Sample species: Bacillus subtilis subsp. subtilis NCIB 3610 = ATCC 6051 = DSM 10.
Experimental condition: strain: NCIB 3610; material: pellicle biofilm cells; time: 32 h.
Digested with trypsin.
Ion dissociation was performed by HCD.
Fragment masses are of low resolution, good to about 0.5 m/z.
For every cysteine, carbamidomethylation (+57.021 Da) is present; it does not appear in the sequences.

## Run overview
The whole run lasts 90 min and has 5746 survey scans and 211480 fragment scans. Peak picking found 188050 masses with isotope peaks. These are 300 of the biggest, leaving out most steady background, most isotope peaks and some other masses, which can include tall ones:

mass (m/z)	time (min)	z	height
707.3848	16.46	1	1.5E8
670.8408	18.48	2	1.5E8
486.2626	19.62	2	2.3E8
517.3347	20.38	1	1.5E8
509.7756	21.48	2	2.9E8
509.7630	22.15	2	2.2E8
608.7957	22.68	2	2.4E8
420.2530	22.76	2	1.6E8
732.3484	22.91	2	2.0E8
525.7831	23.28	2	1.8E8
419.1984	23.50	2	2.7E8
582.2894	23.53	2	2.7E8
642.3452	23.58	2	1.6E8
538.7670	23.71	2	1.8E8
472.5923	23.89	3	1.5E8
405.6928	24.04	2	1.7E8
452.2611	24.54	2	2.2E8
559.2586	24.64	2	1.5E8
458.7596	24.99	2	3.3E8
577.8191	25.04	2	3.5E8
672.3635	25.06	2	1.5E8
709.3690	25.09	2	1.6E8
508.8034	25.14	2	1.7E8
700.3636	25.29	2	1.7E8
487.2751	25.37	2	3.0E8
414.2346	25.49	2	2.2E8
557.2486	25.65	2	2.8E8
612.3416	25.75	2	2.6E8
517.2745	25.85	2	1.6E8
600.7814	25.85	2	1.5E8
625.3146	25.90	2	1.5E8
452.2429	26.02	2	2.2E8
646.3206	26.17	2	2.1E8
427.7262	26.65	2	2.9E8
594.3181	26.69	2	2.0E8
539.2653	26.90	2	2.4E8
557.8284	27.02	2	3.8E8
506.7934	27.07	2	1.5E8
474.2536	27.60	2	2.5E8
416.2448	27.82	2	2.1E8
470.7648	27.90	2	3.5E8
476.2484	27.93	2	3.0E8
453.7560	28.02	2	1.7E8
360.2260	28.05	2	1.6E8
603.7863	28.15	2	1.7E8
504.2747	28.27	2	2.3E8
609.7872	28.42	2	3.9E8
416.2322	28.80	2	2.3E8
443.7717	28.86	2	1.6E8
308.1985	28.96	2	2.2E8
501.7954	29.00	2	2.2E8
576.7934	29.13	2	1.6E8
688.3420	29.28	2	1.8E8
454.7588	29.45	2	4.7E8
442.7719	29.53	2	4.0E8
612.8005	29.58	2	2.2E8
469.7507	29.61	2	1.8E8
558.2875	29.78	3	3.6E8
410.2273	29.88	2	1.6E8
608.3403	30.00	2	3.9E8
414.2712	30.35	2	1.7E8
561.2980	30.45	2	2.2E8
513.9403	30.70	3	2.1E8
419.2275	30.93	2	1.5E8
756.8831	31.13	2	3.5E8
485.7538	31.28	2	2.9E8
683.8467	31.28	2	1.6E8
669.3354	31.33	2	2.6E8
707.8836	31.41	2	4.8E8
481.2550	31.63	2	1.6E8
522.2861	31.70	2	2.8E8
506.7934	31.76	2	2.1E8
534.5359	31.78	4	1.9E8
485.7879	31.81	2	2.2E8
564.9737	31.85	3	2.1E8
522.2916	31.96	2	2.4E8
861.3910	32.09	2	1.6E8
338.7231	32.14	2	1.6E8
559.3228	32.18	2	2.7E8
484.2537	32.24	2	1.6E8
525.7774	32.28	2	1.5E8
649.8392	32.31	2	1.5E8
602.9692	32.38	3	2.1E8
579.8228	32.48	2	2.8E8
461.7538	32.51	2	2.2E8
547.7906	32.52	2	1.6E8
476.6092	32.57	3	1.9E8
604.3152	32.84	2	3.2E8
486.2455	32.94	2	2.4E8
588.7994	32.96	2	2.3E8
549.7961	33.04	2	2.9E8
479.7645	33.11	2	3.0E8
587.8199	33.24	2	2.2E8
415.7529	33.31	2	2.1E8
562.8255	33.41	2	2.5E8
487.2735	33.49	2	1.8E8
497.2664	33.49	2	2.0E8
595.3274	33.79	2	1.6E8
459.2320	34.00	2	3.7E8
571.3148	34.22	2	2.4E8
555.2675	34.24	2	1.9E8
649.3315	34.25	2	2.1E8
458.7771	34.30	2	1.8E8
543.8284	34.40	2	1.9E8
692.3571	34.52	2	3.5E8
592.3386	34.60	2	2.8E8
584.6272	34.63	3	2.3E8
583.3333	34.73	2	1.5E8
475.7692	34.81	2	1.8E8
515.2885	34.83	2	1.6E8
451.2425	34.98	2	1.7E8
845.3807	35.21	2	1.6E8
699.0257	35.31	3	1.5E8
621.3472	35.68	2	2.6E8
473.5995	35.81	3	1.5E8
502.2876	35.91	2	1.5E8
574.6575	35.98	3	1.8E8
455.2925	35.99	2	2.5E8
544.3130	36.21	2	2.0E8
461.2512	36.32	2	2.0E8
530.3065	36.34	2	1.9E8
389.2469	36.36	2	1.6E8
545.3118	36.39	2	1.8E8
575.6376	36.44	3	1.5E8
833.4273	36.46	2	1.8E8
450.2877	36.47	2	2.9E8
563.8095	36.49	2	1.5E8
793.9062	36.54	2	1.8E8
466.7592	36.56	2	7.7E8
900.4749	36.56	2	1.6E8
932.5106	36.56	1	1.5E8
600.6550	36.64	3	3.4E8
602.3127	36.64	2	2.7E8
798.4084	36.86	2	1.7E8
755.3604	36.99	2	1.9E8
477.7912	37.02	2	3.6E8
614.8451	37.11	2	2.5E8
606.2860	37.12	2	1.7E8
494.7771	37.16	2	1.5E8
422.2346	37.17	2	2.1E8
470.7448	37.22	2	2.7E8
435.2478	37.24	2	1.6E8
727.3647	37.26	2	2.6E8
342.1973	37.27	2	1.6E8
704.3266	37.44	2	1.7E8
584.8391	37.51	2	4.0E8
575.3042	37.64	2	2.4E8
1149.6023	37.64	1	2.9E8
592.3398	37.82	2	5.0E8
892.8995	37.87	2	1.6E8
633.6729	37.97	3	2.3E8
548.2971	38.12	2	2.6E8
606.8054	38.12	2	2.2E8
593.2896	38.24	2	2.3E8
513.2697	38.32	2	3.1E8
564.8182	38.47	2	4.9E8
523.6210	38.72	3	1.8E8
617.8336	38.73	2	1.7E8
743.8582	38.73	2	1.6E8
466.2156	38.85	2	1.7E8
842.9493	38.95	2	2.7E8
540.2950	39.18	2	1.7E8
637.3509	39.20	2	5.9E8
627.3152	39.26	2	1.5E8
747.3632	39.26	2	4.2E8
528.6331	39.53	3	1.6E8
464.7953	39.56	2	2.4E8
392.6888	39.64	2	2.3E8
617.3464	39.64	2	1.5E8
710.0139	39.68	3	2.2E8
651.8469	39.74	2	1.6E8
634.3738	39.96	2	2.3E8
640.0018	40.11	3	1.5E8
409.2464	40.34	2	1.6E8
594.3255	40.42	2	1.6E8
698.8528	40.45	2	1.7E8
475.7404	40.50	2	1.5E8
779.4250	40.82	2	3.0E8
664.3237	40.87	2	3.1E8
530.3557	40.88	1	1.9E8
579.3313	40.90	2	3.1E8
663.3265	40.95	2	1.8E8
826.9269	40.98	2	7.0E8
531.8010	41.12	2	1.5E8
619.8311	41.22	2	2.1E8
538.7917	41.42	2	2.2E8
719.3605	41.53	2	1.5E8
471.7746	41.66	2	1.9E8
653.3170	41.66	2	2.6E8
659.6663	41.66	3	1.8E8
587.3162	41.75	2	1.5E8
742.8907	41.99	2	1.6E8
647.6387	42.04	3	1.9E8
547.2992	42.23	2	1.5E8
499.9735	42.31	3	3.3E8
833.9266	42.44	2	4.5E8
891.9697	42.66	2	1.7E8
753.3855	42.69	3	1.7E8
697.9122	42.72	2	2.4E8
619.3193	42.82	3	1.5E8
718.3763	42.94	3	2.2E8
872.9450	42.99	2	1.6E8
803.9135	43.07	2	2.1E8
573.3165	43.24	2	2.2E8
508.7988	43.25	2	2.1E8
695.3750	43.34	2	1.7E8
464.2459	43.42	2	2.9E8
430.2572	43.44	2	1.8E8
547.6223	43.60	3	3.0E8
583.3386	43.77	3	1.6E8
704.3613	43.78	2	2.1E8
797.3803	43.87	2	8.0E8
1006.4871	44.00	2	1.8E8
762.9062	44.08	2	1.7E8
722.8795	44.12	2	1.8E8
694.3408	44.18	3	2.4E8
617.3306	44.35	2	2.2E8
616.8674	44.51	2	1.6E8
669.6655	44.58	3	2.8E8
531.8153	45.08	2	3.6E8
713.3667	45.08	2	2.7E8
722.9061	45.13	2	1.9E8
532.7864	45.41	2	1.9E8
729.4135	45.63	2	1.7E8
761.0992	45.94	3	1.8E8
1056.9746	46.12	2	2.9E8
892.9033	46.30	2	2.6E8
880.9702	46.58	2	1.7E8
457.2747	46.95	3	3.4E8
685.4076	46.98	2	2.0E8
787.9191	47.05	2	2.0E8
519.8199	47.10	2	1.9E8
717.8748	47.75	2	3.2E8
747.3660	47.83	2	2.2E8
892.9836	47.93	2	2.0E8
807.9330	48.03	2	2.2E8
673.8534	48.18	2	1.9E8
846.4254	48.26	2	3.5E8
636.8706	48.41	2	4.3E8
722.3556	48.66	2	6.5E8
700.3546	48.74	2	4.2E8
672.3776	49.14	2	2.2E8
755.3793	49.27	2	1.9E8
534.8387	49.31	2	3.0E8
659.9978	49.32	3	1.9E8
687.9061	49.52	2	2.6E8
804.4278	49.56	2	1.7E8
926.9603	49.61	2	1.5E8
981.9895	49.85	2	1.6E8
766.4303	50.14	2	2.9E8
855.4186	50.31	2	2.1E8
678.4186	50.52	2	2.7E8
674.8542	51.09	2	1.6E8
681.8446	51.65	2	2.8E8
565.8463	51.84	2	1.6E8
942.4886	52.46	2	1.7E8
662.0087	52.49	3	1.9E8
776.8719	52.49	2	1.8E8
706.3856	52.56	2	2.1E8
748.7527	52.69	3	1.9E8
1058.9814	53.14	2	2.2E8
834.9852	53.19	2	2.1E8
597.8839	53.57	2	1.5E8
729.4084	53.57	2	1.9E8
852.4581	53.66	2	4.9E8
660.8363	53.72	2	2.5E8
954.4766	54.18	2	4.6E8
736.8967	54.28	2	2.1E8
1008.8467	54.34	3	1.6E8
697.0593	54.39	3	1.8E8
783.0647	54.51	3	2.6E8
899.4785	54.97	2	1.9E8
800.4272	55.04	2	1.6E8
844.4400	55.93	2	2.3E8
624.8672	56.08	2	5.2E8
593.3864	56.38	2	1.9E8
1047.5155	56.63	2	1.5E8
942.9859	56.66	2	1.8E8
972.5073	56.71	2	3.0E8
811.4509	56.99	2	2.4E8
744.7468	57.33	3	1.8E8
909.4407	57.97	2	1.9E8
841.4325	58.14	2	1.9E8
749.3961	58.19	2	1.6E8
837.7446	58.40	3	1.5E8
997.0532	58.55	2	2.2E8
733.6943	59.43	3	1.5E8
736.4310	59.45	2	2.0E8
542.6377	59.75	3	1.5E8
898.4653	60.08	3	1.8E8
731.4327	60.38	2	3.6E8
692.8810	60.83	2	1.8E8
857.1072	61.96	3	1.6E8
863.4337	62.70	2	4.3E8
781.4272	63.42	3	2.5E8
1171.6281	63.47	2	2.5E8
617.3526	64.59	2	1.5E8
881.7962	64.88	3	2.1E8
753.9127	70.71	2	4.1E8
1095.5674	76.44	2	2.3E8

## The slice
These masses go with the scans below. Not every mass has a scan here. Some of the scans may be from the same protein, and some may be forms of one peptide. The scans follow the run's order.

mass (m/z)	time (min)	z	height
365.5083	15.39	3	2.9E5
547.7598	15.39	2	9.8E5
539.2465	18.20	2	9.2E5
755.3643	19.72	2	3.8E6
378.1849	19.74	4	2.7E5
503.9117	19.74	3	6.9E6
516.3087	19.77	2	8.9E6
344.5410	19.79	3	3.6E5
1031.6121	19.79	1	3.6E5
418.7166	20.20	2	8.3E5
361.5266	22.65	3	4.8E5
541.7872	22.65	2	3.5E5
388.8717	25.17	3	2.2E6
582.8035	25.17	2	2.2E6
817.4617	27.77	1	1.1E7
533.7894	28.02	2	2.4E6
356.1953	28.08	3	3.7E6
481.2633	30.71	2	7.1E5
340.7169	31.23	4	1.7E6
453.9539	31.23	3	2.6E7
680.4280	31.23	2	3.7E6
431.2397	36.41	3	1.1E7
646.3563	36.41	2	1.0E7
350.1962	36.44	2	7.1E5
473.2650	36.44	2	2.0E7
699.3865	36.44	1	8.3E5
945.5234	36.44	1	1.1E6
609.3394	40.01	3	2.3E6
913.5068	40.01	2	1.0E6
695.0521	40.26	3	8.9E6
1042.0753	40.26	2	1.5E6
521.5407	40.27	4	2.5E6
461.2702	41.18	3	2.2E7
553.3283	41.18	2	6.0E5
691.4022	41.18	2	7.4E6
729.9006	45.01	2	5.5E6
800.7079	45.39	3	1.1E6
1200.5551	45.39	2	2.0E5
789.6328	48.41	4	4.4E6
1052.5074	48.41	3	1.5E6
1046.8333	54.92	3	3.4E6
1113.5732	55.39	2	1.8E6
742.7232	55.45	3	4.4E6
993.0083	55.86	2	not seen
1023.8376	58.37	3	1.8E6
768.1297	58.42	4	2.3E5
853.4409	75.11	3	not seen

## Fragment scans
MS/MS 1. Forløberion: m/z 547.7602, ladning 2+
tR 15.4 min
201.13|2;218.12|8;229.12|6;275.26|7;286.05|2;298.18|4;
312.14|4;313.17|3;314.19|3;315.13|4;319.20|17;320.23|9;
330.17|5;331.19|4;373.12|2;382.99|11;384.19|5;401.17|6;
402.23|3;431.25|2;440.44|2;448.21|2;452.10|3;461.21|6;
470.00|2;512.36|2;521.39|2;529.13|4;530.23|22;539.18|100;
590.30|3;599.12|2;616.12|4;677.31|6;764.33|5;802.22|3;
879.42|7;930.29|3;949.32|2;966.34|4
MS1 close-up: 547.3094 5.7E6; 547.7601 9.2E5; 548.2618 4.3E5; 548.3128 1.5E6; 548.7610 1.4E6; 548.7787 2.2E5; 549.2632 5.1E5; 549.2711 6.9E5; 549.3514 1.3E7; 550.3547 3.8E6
Peak identities:
mz,ion
275.26,y2 +KK
461.21,y3 +W
590.30,y4 +E
677.31,y5 +S
764.33,y6 +S
382.99,y6²⁺
879.42,y7 +D
966.34,y8 +S
314.19,b3-NH3
401.17,b4-NH3
616.12,b6-H2O
802.22,b7-H2O
930.29,b8-H2O
539.18,precursor-H2O²⁺
First choice: QSDSSEWKK - 0.99

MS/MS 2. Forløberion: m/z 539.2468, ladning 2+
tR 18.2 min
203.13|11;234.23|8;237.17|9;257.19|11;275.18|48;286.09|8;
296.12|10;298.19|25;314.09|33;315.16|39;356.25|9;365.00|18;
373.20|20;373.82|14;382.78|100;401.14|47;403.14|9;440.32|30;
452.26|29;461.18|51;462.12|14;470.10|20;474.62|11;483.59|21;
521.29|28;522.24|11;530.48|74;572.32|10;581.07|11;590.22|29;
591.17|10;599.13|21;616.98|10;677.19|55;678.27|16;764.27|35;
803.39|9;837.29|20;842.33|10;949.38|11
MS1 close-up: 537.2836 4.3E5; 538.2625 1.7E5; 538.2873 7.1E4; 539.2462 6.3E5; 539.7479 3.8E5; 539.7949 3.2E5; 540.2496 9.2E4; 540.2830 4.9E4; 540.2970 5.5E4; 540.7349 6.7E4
Compared with scan 1, this peptide measures about 17.03 Da lighter. Shared peaks include scan 1's y2, y3, y4, y5, y6 and y6²⁺.
Peak identities:
mz,ion
275.18,y2 +KK
461.18,y3 +W
590.22,y4 +E
677.19,y5 +S
764.27,y6 +S
382.78,y6²⁺
440.32,y7²⁺ +D
483.59,y8²⁺ +S
314.09,b3 +(-17.03)-QSD
401.14,b4 +S
616.98,b6 +SE
803.39,b7 +W
257.19,y2-H2O
572.32,y4-H2O
949.38,y8-NH3
470.10,b5-H2O
599.13,b6-H2O
286.09,a3
296.12,b3-H2O or y4²⁺
530.48,precursor-H2O²⁺
462.12,y3+i
591.17,y4+i
678.27,y5+i
First choice: (-17.03)-QSDSSEWKK - 0.99

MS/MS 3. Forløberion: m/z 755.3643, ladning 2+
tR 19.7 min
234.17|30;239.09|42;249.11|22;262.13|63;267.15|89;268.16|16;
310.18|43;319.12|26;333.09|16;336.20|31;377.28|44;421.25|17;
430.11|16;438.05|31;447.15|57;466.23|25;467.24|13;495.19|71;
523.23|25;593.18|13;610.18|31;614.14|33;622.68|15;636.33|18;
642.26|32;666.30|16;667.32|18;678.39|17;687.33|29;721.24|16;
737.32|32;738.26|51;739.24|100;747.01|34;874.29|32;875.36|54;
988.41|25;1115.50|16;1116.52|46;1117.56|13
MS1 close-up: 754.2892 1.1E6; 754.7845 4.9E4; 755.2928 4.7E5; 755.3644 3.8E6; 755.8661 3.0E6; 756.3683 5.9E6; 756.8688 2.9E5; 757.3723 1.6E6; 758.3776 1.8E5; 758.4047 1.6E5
Peak identities:
mz,ion
466.23,y4
666.30,y6 +AE
737.32,y7 +A
874.29,y8 +H
438.05,y8²⁺
1115.50,y11 +GAI
687.33,y13²⁺ +EQ
267.15,b2 +HE
523.23,b5 +QGA
636.33,b6 +I
249.11,b2-H2O
239.09,a2
495.19,a5
First choice: HEQGAIHAAEGYAR - 0.99

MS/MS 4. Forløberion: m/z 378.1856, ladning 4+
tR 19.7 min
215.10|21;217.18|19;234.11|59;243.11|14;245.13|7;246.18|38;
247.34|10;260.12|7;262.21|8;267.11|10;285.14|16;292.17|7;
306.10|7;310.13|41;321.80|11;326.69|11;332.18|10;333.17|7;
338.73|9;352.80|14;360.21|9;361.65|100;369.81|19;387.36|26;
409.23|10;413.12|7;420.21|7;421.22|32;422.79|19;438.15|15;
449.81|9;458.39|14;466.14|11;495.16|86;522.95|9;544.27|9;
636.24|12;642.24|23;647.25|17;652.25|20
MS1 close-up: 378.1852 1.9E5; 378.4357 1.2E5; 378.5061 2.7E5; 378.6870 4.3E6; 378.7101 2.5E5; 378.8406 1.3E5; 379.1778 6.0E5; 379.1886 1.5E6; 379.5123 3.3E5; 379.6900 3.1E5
Same neutral mass as scan 3, at another charge and at about the same time. Recurring here: that scan's b2, b6 and y4.
Peak identities:
mz,ion
246.18,y2 +AR
409.23,y3 +Y
466.14,y4 +G
234.11,y4²⁺
292.17,y8³⁺
267.11,b2 +HE
262.21,b5²⁺ +QGA
636.24,b6 +I
387.36,b7²⁺ +H
422.79,b8²⁺ +A
522.95,b10²⁺ +AE
458.39,b9²⁺ or y13³⁺
First choice: HEQGAIHAAEGYAR - 0.99

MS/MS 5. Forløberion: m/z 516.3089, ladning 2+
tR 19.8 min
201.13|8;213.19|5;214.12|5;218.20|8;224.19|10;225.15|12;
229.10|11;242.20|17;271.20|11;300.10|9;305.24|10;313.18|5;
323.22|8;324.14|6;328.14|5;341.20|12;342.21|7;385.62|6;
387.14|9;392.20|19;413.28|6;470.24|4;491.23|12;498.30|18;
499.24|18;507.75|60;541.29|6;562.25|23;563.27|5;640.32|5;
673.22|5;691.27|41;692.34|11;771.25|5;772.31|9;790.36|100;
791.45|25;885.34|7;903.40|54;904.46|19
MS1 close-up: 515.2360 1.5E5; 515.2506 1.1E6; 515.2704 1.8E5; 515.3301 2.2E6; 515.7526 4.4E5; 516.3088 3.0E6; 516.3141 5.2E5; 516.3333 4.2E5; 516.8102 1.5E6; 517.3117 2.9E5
Peak identities:
mz,ion
218.20,y2 +AK
305.24,y3 +S
392.20,y4 +S
491.23,y5 +V
562.25,y6 +A
691.27,y7 +E
790.36,y8 +V
903.40,y9 +L
242.20,b2 +KL
341.20,b3 +V
470.24,b4 +E
541.29,b5 +A
271.20,b5²⁺
640.32,b6 +V
201.13,y2-NH3
673.22,y7-H2O
772.31,y8-H2O
224.19,b2-H2O
225.15,b2-NH3
323.22,b3-H2O
313.18,a3
507.75,precursor-H2O²⁺
563.27,y6+i
692.34,y7+i
791.45,y8+i
904.46,y9+i
First choice: KLVEAVSSAK - 0.99

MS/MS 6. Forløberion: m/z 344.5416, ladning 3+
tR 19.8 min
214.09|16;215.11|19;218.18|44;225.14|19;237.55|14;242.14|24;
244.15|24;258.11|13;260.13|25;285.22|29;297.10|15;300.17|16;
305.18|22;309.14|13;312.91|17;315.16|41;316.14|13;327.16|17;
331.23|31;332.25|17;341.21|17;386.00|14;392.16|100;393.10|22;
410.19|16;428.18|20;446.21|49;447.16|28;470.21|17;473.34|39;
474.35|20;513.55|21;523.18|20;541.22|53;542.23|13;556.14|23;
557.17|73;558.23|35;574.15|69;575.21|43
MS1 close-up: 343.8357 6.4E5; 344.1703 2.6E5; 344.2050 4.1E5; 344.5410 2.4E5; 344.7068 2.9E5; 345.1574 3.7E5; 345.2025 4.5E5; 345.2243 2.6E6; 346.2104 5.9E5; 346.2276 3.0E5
Same neutral mass as scan 5, in a different charge state and at about the same time. Shared peaks include that scan's b2, b3, b4, b5, y2, y3 and y4.
Peak identities:
mz,ion
218.18,y2 +AK
305.18,y3 +S
392.16,y4 +S
242.14,b2 +KL
341.21,b3 +V
470.21,b4 +E
541.22,b5 +A
225.14,b2-NH3
393.10,y4+i
542.23,b5+i
First choice: KLVEAVSSAK - 0.99

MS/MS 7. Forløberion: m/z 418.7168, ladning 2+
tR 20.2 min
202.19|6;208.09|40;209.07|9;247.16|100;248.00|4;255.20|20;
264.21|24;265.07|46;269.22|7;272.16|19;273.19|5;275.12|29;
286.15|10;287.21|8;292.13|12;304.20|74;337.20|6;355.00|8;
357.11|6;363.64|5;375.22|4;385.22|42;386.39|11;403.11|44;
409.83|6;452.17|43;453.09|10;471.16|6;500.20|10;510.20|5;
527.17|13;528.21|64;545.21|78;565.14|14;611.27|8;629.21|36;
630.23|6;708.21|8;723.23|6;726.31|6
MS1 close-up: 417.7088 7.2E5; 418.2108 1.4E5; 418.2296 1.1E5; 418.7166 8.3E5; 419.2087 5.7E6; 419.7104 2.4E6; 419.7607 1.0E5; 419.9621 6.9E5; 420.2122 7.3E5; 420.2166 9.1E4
Peak identities: no ion series assigned
First choice: no reliable match

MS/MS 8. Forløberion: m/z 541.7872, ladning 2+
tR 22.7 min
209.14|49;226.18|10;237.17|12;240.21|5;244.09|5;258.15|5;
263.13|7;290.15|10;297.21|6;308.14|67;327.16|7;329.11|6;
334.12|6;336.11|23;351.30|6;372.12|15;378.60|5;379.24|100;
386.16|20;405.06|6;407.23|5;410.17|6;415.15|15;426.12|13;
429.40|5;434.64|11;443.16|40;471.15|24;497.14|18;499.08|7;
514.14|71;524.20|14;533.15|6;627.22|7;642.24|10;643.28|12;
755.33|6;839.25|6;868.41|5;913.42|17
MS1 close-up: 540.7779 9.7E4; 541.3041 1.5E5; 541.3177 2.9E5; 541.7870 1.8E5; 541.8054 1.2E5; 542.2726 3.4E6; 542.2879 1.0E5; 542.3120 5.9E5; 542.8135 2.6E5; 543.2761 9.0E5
Peak identities:
mz,ion
244.09,y2 +KP
308.14,b3 +GLH
839.25,b8
226.18,y2-H2O
379.24,y7-H2O²⁺
290.15,b3-H2O
First choice: GLHEM(+15.99)VGVKP - 0.85

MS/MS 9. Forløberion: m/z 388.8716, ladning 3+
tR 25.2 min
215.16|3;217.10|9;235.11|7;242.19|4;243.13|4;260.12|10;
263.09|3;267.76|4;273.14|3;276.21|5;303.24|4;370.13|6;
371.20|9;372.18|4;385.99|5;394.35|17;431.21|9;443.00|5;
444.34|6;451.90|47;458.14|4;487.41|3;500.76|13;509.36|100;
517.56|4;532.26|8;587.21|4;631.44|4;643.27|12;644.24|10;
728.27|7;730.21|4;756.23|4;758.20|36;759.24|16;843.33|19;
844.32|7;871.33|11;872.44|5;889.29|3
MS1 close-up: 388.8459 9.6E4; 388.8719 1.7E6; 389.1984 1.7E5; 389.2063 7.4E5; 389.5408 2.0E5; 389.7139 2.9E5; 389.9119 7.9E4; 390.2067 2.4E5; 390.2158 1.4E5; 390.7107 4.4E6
Peak identities:
mz,ion
260.12,y2 +LK
431.21,y4 +GN
532.26,y5 +T
631.44,y6 +V
394.35,y7²⁺ +R
451.90,y8²⁺ +D
509.36,y9²⁺ +D
263.09,b2 +FD
267.76,b4²⁺ +DR
242.19,y2-H2O
243.13,y2-NH3
235.11,a2
First choice: FDDRVTGNLK - 0.99

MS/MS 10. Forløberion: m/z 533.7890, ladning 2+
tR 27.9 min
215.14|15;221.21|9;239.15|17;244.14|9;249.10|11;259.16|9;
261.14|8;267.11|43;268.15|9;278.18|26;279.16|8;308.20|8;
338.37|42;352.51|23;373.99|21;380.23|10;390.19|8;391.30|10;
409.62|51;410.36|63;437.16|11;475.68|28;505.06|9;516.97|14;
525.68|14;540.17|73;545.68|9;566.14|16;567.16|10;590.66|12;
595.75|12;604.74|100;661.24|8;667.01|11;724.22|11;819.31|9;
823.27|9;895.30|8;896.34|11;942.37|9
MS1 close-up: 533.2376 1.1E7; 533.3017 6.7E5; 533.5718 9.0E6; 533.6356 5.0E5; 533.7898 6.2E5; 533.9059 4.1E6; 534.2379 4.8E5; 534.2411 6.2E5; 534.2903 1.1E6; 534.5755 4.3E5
Compared with scan 8, this peptide measures about 16.00 Da lighter. Recurring here: that scan's b3 and y2. Moved by the same mass: scan 8's b8 to 823.27.
Peak identities:
mz,ion
244.14,y2 +KP
380.23,y7²⁺
896.34,y8 +H
308.20,b3 +GLH
437.16,b4 +E
724.22,b7 +MVG
823.27,b8 +V
First choice: GLHEMVGVKP - 0.90

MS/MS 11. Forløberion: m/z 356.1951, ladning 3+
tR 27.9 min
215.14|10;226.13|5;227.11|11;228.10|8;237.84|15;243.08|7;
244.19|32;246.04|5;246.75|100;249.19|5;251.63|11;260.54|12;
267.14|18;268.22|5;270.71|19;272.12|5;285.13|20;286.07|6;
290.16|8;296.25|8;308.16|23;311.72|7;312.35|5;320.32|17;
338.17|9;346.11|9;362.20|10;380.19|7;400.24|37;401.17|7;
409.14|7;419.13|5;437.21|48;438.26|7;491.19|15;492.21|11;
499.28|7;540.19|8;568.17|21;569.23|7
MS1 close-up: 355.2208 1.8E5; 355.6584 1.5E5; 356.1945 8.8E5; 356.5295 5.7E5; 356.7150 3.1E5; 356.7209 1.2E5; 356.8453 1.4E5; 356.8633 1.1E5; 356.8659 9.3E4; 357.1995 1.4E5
Same neutral mass as scan 10, at another charge and at about the same time. Recurring here: that scan's b3, b4, y2 and y7²⁺.
Peak identities:
mz,ion
244.19,y2 +KP
400.24,y4 +GV
499.28,y5 +V
380.19,y7²⁺ +EM
308.16,b3 +GLH
437.21,b4 +E
568.17,b5 +M
226.13,y2-H2O
227.11,y2-NH3
290.16,b3-H2O
401.17,y4+i
438.26,b4+i
569.23,b5+i
First choice: GLHEMVGVKP - 0.99

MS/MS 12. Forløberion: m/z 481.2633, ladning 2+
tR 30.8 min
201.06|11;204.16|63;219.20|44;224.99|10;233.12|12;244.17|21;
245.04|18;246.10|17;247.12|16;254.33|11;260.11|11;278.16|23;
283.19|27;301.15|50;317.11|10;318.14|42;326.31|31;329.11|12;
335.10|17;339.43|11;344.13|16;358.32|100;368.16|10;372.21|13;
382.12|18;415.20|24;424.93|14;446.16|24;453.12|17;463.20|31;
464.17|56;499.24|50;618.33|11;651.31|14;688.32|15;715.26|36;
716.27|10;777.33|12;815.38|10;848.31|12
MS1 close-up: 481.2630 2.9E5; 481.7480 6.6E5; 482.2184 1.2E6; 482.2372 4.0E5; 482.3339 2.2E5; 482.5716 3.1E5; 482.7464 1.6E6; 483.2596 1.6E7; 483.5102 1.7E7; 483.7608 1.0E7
Peak identities:
mz,ion
204.16,y2 +GK
301.15,y3 +P
372.21,y4 +A
618.33,y6 +M(+15.99)V
715.26,y7 +P
358.32,y7²⁺
247.12,b2 +VF
344.13,b3 +P
815.38,b8
283.19,y3-H2O
219.20,a2
716.27,y7+i
First choice: VFPM(+15.99)VAPGK - 0.99

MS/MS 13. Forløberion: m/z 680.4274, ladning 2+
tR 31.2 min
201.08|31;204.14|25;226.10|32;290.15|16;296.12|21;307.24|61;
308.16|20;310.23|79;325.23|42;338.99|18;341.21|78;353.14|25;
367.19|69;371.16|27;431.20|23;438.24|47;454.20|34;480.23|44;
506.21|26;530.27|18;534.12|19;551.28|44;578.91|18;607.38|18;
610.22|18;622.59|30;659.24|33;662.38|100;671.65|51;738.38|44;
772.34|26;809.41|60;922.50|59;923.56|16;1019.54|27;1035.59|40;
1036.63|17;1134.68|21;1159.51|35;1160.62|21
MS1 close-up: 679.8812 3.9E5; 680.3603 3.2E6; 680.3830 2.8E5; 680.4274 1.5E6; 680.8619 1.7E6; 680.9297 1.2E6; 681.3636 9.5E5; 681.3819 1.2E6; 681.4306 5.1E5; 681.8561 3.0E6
Peak identities:
mz,ion
204.14,y2 +GK
341.21,y3 +H
454.20,y4 +L
610.22,y6 +GV
738.38,y8 +GA
809.41,y9 +A
922.50,y10 +L
1035.59,y11 +I
1134.68,y12 +V
226.10,b2 +KP
325.23,b3 +V
438.24,b4 +I
551.28,b5 +L
1019.54,b11
578.91,b12²⁺ +H
307.24,b3-H2O
662.38,b7-NH3
671.65,precursor-H2O²⁺
923.56,y10+i
1036.63,y11+i
First choice: KPVILAGAGVLHGK - 0.99

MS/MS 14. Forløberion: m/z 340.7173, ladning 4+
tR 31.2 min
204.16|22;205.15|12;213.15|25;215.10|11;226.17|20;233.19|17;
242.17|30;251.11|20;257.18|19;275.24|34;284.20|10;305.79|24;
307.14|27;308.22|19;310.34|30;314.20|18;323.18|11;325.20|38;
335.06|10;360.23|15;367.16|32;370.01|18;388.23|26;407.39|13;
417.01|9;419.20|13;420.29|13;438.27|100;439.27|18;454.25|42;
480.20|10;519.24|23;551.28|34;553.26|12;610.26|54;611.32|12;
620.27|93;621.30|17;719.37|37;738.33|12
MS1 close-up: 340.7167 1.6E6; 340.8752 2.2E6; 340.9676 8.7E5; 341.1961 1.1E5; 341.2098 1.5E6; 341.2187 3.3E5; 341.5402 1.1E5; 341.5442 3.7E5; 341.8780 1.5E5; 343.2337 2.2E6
The same neutral mass as scan 13, in a different charge state and at about the same time. The peaks in common include that scan's b2, b3, b4, b5, y2, y4, y6 and y8.
Peak identities:
mz,ion
204.16,y2 +GK
454.25,y4 +LH
553.26,y5 +V
610.26,y6 +G
305.79,y6²⁺
738.33,y8 +GA
370.01,y8²⁺
226.17,b2 +KP
325.20,b3 +V
438.27,b4 +I
551.28,b5 +L
323.18,y3-H2O
420.29,b4-H2O
439.27,b4+i
611.32,y6+i
First choice: KPVILAGAGVLHGK - 0.99

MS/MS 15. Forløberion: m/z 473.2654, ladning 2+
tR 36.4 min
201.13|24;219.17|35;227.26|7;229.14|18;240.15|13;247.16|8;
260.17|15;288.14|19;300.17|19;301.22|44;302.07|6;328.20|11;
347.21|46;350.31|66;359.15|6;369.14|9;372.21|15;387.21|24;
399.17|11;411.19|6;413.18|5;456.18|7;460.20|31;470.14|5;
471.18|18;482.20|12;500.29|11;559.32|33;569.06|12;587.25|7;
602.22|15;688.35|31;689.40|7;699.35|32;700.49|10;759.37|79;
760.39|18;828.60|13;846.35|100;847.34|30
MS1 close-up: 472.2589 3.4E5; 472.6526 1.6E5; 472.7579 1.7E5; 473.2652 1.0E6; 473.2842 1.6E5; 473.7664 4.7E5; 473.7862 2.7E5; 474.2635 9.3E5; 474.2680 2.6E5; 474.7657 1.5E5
Relative to scan 12, this peptide measures about 16.00 Da lighter. Recurring here: that scan's b2, y3 and y4. Moved by the same mass, divided by the ion's charge: that scan's y6 to 602.22, y7 to 699.35, y7²⁺ to 350.31.
Peak identities:
mz,ion
301.22,y3 +PGK
372.21,y4 +A
471.18,y5 +V
602.22,y6 +M
699.35,y7 +P
350.31,y7²⁺
846.35,y8 +F
247.16,b2 +VF
229.14,b2-H2O
219.17,a2
700.49,y7+i
847.34,y8+i
First choice: VFPMVAPGK - 0.99

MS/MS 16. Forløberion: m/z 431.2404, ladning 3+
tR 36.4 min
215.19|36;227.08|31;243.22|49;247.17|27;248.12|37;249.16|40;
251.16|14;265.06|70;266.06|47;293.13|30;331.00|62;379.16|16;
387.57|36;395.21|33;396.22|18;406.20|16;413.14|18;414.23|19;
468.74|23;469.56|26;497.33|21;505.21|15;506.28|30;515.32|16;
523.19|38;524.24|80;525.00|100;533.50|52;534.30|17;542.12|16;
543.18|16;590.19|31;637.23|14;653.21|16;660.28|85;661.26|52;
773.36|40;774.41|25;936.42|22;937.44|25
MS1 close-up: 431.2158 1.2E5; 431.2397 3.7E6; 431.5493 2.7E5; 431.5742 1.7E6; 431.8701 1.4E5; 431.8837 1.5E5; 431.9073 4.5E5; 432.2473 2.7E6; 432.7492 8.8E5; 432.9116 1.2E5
Peak identities:
mz,ion
248.12,y2 +TK
395.21,y3 +F
523.19,y4 +Q
660.28,y5 +H
331.00,y5²⁺
773.36,y6 +I
387.57,y6²⁺
936.42,y7 +Y
468.74,y7²⁺
533.50,y8²⁺ +E
590.19,y9²⁺ +I
227.08,b2 +LI
505.21,y4-H2O
506.28,y4-NH3
774.41,y6+i
First choice: LIEYIHQFTK - 0.99

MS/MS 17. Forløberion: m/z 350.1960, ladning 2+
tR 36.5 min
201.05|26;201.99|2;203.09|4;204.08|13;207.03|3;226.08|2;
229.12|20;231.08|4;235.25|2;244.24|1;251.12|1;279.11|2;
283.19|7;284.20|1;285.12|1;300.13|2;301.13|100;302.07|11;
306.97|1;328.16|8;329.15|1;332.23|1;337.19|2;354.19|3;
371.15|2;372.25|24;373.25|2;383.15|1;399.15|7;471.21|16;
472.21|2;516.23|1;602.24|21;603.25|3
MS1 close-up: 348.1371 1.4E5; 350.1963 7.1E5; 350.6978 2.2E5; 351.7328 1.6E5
Compared with scan 15, the neutral mass is about 246.14 Da lighter. The two peak together, so the shorter may have broken off the longer in the ion source. Shared peaks include scan 15's y3, y4, y5 and y6.
Peak identities:
mz,ion
204.08,y2 +GK
301.13,y3 +P
372.25,y4 +A
471.21,y5 +V
602.24,y6 +M
229.12,b2 +PM
328.16,b3 +V
399.15,b4 +A
283.19,y3-H2O
354.19,y4-H2O
201.05,a2
373.25,y4+i
472.21,y5+i
603.25,y6+i
First choice: PMVAPGK - 0.99

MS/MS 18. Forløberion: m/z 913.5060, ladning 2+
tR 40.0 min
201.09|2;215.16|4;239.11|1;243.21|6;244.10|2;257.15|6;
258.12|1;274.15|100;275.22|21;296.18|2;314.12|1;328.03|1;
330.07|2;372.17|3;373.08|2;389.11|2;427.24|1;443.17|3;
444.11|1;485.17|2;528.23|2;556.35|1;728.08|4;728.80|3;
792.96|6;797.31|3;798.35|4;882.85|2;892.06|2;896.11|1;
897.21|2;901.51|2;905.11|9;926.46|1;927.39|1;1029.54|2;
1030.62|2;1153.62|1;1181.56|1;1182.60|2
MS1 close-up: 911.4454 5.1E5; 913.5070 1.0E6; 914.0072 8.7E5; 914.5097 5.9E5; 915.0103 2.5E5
Peak identities:
mz,ion
274.15,y2 +VR
797.31,y7
728.08,y13²⁺
243.21,b2 +LE
443.17,b4 +EA
1029.54,b9
257.15,y2-NH3
215.16,a2
1030.62,b9+i
First choice: LEEALTSREPVVIDVR - 0.99

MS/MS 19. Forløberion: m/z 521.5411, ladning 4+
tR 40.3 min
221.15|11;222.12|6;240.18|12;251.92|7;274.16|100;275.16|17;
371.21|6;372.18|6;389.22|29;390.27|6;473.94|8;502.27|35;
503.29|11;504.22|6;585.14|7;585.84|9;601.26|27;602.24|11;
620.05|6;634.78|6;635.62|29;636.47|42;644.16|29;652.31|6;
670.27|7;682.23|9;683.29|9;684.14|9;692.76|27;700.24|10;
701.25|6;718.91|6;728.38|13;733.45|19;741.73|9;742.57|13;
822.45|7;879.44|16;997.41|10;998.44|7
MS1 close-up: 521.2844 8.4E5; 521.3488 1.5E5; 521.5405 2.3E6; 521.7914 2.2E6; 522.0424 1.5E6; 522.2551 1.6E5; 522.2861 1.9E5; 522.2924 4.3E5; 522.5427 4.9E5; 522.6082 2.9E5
Peak identities:
mz,ion
274.16,y2 +VR
389.22,y3 +D
502.27,y4 +I
251.92,y4²⁺
601.26,y5 +V
585.14,y10²⁺
728.38,y13²⁺ +ALT
652.31,y17³⁺
644.16,b11²⁺
741.73,b13²⁺ +PV
718.91,y13-H2O²⁺
240.18,b2-H2O
634.78,b11-H2O²⁺
635.62,y11²⁺ or b11-NH3²⁺
682.23,b6-H2O or y6-H2O
692.76,b12²⁺ or y12²⁺
700.24,b6 or y6
390.27,y3+i
503.29,y4+i
602.24,y5+i
First choice: EKLEEALTSREPVVIDVR - 0.99

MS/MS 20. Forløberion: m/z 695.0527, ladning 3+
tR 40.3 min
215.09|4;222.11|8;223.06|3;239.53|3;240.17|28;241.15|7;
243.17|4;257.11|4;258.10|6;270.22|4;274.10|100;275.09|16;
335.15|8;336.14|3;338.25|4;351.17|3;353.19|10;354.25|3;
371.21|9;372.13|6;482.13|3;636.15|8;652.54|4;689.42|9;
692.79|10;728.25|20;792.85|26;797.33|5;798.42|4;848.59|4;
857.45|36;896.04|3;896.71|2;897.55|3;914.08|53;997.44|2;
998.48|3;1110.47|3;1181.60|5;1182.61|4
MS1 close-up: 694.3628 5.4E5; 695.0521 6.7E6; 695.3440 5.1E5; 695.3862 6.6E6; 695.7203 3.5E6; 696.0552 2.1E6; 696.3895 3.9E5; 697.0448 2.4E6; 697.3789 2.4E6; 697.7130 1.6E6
Against scan 18, the neutral mass is about 257.14 Da heavier. Recurring here: that scan's y2, y7 and y13²⁺.
Peak identities:
mz,ion
274.10,y2 +VR
797.33,y7
728.25,y13²⁺
792.85,y14²⁺ +E
857.45,y15²⁺ +E
258.10,b2 +EK
371.21,b3 +L
257.11,y2-NH3
240.17,b2-H2O
353.19,b3-H2O
482.13,b4-H2O
692.79,y12²⁺ or b12²⁺
689.42,precursor-H2O³⁺
354.25,b3-H2O+i
798.42,y7+i
First choice: EKLEEALTSREPVVIDVR - 0.99

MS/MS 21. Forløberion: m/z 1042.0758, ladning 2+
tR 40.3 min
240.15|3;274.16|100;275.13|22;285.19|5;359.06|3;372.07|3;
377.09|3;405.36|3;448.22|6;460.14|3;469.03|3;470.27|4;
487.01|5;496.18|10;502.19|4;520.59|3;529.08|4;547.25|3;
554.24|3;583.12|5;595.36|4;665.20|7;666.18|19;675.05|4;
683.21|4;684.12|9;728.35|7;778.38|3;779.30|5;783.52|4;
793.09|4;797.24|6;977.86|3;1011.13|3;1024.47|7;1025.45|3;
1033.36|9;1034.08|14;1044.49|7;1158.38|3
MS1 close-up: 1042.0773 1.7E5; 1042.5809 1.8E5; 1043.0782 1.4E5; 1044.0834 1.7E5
Peak identities:
mz,ion
274.16,y2 +VR
502.19,y4 +ID
797.24,y7 +PVV
372.07,y3-NH3
240.15,b2-H2O
First choice: EKLEEALTSREPVVIDVR - 0.90

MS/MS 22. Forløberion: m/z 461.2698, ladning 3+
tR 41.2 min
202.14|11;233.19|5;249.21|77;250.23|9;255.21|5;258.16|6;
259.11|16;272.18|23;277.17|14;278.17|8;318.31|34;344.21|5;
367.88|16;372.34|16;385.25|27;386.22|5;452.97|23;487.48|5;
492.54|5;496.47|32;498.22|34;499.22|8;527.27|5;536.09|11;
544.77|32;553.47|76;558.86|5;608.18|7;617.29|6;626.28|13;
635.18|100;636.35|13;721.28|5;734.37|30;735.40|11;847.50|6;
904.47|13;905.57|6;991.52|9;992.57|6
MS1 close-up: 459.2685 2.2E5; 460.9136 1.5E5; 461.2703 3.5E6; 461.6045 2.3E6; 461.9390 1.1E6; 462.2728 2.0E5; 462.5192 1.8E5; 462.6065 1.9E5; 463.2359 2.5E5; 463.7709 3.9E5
Peak identities:
mz,ion
272.18,y2 +PR
385.25,y3 +L
498.22,y4 +I
635.18,y5 +H
318.31,y5²⁺
734.37,y6 +V
367.88,y6²⁺
847.50,y7 +L
904.47,y8 +G
452.97,y8²⁺
991.52,y9 +S
496.47,y9²⁺
553.47,y10²⁺ +N
277.17,b2 +LY
617.29,y5-H2O
259.11,b2-H2O
249.21,a2
626.28,y11-NH3²⁺ or y11-H2O²⁺
386.22,y3+i
636.35,y5+i
735.40,y6+i
905.57,y8+i
992.57,y9+i
First choice: LYNSGLVHILPR - 0.99

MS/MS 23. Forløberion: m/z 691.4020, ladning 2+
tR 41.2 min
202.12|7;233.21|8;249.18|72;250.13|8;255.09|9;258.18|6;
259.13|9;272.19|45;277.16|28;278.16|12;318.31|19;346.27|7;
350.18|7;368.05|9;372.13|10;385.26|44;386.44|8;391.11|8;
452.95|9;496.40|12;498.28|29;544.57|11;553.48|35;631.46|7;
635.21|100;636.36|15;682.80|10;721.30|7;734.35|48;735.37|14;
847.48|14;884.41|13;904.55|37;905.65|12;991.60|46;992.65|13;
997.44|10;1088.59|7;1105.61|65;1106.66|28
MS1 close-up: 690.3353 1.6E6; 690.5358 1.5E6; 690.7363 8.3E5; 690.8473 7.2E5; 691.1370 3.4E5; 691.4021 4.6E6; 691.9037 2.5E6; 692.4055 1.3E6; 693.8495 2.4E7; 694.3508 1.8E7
Same neutral mass as scan 22, in a different charge state and at about the same time. Recurring here: scan 22's y5, y6, y7, y8, y8²⁺, y9, y9²⁺ and y10²⁺.
Peak identities:
mz,ion
272.19,y2 +PR
385.26,y3 +L
498.28,y4 +I
635.21,y5 +H
734.35,y6 +V
847.48,y7 +L
904.55,y8 +G
452.95,y8²⁺
991.60,y9 +S
496.40,y9²⁺
1105.61,y10 +N
553.48,y10²⁺
277.16,b2 +LY
391.11,b3 +N
884.41,b8
997.44,b9 +I
255.09,y2-NH3
1088.59,y10-NH3
259.13,b2-H2O
631.46,b6-NH3
249.18,a2
386.44,y3+i
636.36,y5+i
735.37,y6+i
905.65,y8+i
992.65,y9+i
1106.66,y10+i
First choice: LYNSGLVHILPR - 0.99

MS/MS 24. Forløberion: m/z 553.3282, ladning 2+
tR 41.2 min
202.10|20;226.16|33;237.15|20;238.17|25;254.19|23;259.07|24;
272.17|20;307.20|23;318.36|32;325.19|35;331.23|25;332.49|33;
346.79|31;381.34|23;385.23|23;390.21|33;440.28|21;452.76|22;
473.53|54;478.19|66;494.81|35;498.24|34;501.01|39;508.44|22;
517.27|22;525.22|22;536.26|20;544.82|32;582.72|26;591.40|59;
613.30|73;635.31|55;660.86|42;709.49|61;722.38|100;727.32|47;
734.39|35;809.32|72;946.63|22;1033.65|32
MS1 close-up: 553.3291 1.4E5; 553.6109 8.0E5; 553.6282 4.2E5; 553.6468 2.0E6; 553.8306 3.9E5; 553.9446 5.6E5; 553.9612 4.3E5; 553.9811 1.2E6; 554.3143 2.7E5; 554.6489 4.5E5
Compared with scan 22, this peptide measures about 276.15 Da lighter. The two peak together, so the shorter may have broken off the longer in the ion source. The peaks in common include that scan's y2, y3, y4, y5, y5²⁺, y6 and y8²⁺.
Peak identities:
mz,ion
272.17,y2 +PR
385.23,y3 +L
498.24,y4 +I
635.31,y5 +H
318.36,y5²⁺
734.39,y6 +V
452.76,y8²⁺ +GL
202.10,b2 +NS
259.07,b3 +G
254.19,y2-H2O
First choice: NSGLVHILPR - 0.99

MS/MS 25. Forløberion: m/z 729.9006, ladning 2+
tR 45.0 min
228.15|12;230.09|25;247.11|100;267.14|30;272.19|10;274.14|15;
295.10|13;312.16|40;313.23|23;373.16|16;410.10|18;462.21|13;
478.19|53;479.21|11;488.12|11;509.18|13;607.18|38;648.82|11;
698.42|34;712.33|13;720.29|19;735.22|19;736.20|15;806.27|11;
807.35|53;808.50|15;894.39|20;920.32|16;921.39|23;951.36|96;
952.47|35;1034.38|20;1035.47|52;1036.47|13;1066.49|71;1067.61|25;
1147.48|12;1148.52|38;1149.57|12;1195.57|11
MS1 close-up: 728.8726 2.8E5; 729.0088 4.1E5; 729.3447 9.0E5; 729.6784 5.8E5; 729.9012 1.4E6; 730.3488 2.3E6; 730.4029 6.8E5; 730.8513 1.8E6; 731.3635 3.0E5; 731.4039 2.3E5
Peak identities:
mz,ion
274.14,y2 +VR
462.21,y4 +GM
735.22,y6 +CL
806.27,y7 +A
920.32,y8 +N
1034.38,y9 +N
1147.48,y10 +L
312.16,b3 +VVI
295.10,b3-NH3
First choice: VVILNNACLGMVR - 0.90

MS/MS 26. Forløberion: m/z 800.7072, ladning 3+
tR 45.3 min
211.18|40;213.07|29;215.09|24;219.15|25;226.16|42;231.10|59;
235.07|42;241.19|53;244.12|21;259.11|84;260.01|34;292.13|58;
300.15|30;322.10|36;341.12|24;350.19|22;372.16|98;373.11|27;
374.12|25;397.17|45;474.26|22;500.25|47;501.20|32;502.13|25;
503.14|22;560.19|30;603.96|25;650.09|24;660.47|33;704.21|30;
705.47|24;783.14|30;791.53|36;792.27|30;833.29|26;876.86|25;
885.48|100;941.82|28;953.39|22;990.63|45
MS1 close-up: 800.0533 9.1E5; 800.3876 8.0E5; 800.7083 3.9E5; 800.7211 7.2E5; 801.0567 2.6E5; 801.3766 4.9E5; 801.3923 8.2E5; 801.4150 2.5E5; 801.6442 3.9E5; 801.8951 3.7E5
Peak identities:
mz,ion
372.16,y3 +PQK
500.25,y4 +K
704.21,y6 +GF
833.29,y7 +E
792.27,y13²⁺
259.11,b2 +EE
231.10,a2
953.39,a7
660.47,y16³⁺ or y11²⁺
941.82,y15²⁺ or b15-H2O²⁺
373.11,y3+i
First choice: EEYPLWYVDNEEEGFKPQK - 0.90

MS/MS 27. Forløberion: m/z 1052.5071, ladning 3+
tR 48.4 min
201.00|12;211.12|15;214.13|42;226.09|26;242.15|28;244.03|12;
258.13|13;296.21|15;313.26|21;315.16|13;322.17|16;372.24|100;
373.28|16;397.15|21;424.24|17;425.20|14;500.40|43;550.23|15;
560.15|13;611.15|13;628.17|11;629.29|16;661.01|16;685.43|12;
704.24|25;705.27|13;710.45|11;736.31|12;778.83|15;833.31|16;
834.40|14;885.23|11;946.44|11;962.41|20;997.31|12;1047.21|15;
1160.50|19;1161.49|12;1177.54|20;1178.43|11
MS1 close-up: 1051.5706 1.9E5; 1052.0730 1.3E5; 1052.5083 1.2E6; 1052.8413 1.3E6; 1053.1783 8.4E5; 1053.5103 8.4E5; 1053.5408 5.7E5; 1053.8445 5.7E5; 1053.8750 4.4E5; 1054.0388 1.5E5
Against scan 26, this peptide measures about 755.40 Da heavier. The peaks in common include that scan's y3, y4, y6 and y7.
Peak identities:
mz,ion
372.24,y3 +PQK
500.40,y4 +K
704.24,y6 +GF
833.31,y7 +E
962.41,y8 +E
661.01,y11²⁺ +DNE
710.45,y12²⁺ +V
242.15,b2 +QL
313.26,b3 +A
1177.54,b9
258.13,y2-NH3
296.21,b3-NH3
424.24,b4-H2O
1160.50,b9-NH3
214.13,a2
628.17,b5 or y15³⁺
885.23,y14²⁺ or b7
373.28,y3+i
705.27,y6+i
1161.49,b9-NH3+i
1178.43,b9+i
First choice: QLAEWKEEYPLWYVDNEEEGFKPQK - 0.99

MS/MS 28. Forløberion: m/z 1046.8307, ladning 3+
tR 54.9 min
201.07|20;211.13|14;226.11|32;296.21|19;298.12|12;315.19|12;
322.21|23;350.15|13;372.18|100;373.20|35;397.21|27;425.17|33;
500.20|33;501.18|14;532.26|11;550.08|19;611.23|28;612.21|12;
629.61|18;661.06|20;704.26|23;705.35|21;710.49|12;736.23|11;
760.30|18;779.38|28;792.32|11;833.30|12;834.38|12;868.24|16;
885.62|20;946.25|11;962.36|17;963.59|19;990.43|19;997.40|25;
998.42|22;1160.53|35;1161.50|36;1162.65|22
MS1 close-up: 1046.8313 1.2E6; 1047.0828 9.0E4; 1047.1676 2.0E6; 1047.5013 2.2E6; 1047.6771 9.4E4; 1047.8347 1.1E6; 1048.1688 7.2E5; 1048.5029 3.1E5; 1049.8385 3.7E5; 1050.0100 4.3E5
Against scan 27, the neutral mass is about 17.03 Da lighter. The peaks in common include that scan's y3, y4, y6, y7, y8 and y12²⁺. Shifted by that mass: that scan's b3 to 296.21, b9 to 1160.53.
Peak identities:
mz,ion
372.18,y3 +PQK
500.20,y4 +K
704.26,y6 +GF
833.30,y7 +E
962.36,y8 +E
710.49,y12²⁺
792.32,y13²⁺ +Y
990.43,y16²⁺ +PLW
296.21,b3 +(-17.03)-QLA
425.17,b4 +E
611.23,b5 +W
868.24,b7 +KE
997.40,b8 +E
1160.53,b9 +Y
373.20,y3+i
501.18,y4+i
612.21,b5+i
First choice: (-17.03)-QLAEWKEEYPLWYVDNEEEGFKPQK - 0.99

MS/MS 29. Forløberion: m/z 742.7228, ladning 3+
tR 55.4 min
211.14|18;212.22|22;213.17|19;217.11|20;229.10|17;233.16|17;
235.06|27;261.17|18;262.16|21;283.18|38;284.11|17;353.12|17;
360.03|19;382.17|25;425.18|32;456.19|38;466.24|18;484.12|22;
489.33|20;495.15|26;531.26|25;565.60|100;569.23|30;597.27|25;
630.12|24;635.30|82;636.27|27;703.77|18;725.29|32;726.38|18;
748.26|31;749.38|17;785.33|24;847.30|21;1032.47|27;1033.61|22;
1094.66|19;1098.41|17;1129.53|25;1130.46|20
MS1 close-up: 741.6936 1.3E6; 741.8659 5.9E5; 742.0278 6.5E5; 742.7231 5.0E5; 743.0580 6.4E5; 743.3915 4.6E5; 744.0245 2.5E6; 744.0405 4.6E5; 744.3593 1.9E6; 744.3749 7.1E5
Peak identities:
mz,ion
262.16,y2 +DK
425.18,y3 +Y
635.30,y5 +PI
748.26,y6 +L
847.30,y7 +V
1032.47,y10 +GGA
1129.53,y11 +P
565.60,y11²⁺
636.27,y5+i
749.38,y6+i
1033.61,y10+i
1130.46,y11+i
First choice: EKVEMIFGYPGGAVLPIYDK - 0.90

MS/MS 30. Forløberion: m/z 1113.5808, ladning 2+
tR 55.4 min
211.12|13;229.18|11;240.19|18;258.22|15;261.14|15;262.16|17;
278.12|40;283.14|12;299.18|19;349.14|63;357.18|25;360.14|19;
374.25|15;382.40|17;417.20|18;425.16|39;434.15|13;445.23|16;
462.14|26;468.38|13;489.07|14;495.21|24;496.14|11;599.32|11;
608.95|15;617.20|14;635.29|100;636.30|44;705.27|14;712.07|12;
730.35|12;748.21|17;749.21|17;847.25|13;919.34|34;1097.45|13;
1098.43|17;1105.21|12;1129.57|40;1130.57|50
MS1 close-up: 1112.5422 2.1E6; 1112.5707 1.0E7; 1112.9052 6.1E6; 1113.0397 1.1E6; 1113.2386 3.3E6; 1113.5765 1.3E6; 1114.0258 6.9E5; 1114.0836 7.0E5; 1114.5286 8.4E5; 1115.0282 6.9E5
Same neutral mass as scan 29, at another charge and at about the same time. Shared peaks include that scan's y2, y3, y5 and y11.
Peak identities:
mz,ion
262.16,y2 +DK
425.16,y3 +Y
635.29,y5 +PI
1129.57,y11
258.22,b2 +EK
357.18,b3 +V
617.20,b5 +EM
730.35,b6 +I
1097.45,b9 +FGY
240.19,b2-H2O
599.32,b5-H2O
636.30,y5+i
First choice: EKVEMIFGYPGGAVLPIYDK - 0.99

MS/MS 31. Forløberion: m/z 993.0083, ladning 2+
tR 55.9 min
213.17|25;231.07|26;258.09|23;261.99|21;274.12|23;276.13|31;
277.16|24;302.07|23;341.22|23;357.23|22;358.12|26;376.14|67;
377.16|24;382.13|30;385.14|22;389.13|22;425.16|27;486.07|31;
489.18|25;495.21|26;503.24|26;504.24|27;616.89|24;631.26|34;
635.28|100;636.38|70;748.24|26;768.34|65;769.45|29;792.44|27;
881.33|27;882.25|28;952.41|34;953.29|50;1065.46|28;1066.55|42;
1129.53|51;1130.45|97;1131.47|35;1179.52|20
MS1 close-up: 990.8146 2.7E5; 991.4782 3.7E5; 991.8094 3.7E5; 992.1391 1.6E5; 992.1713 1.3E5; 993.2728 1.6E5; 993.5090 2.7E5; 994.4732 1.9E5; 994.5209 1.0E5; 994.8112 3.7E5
Compared with scan 29, this peptide measures about 241.14 Da lighter. Shared peaks include scan 29's y2, y3, y5, y6 and y11.
Peak identities:
mz,ion
261.99,y2 +DK
425.16,y3 +Y
635.28,y5 +PI
748.24,y6 +L
1129.53,y11
376.14,b3 +VEM(+15.99)
489.18,b4 +I
953.29,b8
358.12,b3-H2O
377.16,b3+i
First choice: VEM(+15.99)IFGYPGGAVLPIYDK - 0.99

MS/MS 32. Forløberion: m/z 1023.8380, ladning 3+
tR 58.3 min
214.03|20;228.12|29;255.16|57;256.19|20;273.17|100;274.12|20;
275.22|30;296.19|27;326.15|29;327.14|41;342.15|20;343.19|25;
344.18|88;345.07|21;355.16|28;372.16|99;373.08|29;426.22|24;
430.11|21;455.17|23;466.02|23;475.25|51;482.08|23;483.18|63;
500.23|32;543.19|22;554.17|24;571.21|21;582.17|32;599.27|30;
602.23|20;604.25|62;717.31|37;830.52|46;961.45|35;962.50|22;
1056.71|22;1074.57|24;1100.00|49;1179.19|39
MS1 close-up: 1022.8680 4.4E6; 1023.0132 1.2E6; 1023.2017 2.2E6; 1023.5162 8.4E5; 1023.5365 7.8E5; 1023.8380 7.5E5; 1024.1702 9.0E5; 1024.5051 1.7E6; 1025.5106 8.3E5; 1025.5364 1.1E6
Peak identities:
mz,ion
275.22,y2 +KK
475.25,y4 +SL
604.25,y5 +E
717.31,y6 +I
830.52,y7 +L
961.45,y8 +M
1074.57,y9 +L
1100.00,y20²⁺
273.17,b3 +GTN
372.16,b4 +V
500.23,b5 +Q
599.27,b6 +V
255.16,b3-H2O
355.16,b4-NH3
483.18,b5-NH3
344.18,a4
373.08,b4+i
962.50,y8+i
First choice: GTNVQVDSASAECTQTMSGALMLIESLKK - 0.90

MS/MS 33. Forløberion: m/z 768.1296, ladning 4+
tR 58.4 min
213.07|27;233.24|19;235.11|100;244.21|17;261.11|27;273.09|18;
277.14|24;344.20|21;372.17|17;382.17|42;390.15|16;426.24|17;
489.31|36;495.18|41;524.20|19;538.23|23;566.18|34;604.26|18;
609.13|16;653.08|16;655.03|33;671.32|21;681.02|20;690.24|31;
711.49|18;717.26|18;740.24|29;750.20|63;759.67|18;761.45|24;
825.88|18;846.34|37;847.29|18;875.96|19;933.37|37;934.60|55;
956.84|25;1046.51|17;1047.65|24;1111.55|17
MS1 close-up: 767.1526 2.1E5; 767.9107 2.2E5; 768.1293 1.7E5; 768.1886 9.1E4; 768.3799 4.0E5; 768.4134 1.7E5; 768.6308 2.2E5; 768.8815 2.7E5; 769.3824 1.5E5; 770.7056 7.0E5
The same neutral mass as scan 32, at another charge and at about the same time. Recurring here: scan 32's b3, b4, y5 and y6.
Peak identities:
mz,ion
604.26,y5
717.26,y6 +I
761.45,y14²⁺
875.96,y16²⁺ +TQ
681.02,y18³⁺ +EC
933.37,y26³⁺
273.09,b3 +GTN
372.17,b4 +V
934.60,b18²⁺
1111.55,b22-H2O²⁺
344.20,a4
First choice: GTNVQVDSASAECTQTMSGALMLIESLKK - 0.90

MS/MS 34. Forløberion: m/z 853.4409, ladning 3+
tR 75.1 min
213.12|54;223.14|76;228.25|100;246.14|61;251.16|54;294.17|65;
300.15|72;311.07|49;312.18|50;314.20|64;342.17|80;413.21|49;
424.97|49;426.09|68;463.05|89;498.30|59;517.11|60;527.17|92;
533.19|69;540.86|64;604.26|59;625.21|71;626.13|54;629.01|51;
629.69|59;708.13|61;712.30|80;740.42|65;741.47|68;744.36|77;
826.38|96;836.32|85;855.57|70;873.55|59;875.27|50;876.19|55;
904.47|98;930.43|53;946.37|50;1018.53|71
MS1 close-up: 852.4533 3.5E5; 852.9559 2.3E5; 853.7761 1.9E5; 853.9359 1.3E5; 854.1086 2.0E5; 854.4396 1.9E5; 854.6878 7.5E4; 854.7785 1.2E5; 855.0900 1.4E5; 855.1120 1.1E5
Peak identities: no ion series assigned
First choice: no peptide assigned

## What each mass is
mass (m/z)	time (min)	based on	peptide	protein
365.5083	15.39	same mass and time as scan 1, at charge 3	QSDSSEWKK	ilvB
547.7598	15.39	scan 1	QSDSSEWKK	ilvB
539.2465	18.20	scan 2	(-17.03)-QSDSSEWKK	ilvB
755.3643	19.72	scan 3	HEQGAIHAAEGYAR	ilvB
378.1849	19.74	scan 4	HEQGAIHAAEGYAR	ilvB
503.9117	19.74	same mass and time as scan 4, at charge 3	HEQGAIHAAEGYAR	ilvB
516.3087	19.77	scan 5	KLVEAVSSAK	ilvB
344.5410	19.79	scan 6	KLVEAVSSAK	ilvB
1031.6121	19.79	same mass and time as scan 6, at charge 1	KLVEAVSSAK	ilvB
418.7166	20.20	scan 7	unknown	-
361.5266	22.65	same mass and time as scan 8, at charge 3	GLHEM(+15.99)VGVKP	ilvB
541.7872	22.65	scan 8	GLHEM(+15.99)VGVKP	ilvB
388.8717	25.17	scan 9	FDDRVTGNLK	ilvB
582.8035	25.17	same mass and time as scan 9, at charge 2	FDDRVTGNLK	ilvB
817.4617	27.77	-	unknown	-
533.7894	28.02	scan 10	GLHEMVGVKP	ilvB
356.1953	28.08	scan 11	GLHEMVGVKP	ilvB
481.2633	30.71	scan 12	VFPM(+15.99)VAPGK	ilvB
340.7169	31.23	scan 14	KPVILAGAGVLHGK	ilvB
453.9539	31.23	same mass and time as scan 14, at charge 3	KPVILAGAGVLHGK	ilvB
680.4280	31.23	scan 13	KPVILAGAGVLHGK	ilvB
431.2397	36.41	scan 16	LIEYIHQFTK	ilvB
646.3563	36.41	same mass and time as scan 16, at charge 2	LIEYIHQFTK	ilvB
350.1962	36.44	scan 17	PMVAPGK	ilvB
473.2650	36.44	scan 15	VFPMVAPGK	ilvB
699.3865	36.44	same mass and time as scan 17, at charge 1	PMVAPGK	ilvB
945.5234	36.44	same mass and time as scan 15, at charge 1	VFPMVAPGK	ilvB
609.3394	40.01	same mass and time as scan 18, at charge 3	LEEALTSREPVVIDVR	ilvB
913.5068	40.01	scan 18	LEEALTSREPVVIDVR	ilvB
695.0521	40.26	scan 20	EKLEEALTSREPVVIDVR	ilvB
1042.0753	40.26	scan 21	EKLEEALTSREPVVIDVR	ilvB
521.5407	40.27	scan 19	EKLEEALTSREPVVIDVR	ilvB
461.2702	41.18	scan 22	LYNSGLVHILPR	ilvB
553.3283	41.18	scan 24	NSGLVHILPR	ilvB
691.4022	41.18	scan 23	LYNSGLVHILPR	ilvB
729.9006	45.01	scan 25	VVILNNACLGMVR	ilvB
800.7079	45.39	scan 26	EEYPLWYVDNEEEGFKPQK	ilvB
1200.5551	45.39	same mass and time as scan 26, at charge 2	EEYPLWYVDNEEEGFKPQK	ilvB
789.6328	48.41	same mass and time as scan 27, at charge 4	QLAEWKEEYPLWYVDNEEEGFKPQK	ilvB
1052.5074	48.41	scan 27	QLAEWKEEYPLWYVDNEEEGFKPQK	ilvB
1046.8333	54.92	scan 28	(-17.03)-QLAEWKEEYPLWYVDNEEEGFKPQK	ilvB
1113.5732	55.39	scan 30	EKVEMIFGYPGGAVLPIYDK	ilvB
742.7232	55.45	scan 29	EKVEMIFGYPGGAVLPIYDK	ilvB
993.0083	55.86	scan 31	VEM(+15.99)IFGYPGGAVLPIYDK	ilvB
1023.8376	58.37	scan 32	GTNVQVDSASAECTQTMSGALMLIESLKK	ilvB
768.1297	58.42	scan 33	GTNVQVDSASAECTQTMSGALMLIESLKK	ilvB
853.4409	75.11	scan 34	unknown	-

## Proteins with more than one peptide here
- Scans 1, 2, 3, 4, 5, 6, 8, 9, 10, 11, 12, 13, 14, 15, 16, 17, 18, 19, 20, 21, 22, 23, 24, 25, 26, 27, 28, 29, 30, 31, 32 and 33: 19 peptides of Acetolactate synthase large subunit (ilvB, P37251). These scans cover residues 2-76, 209-232, 294-303, 349-392, 476-488, 532-549 and 556-574 of its 574 residues.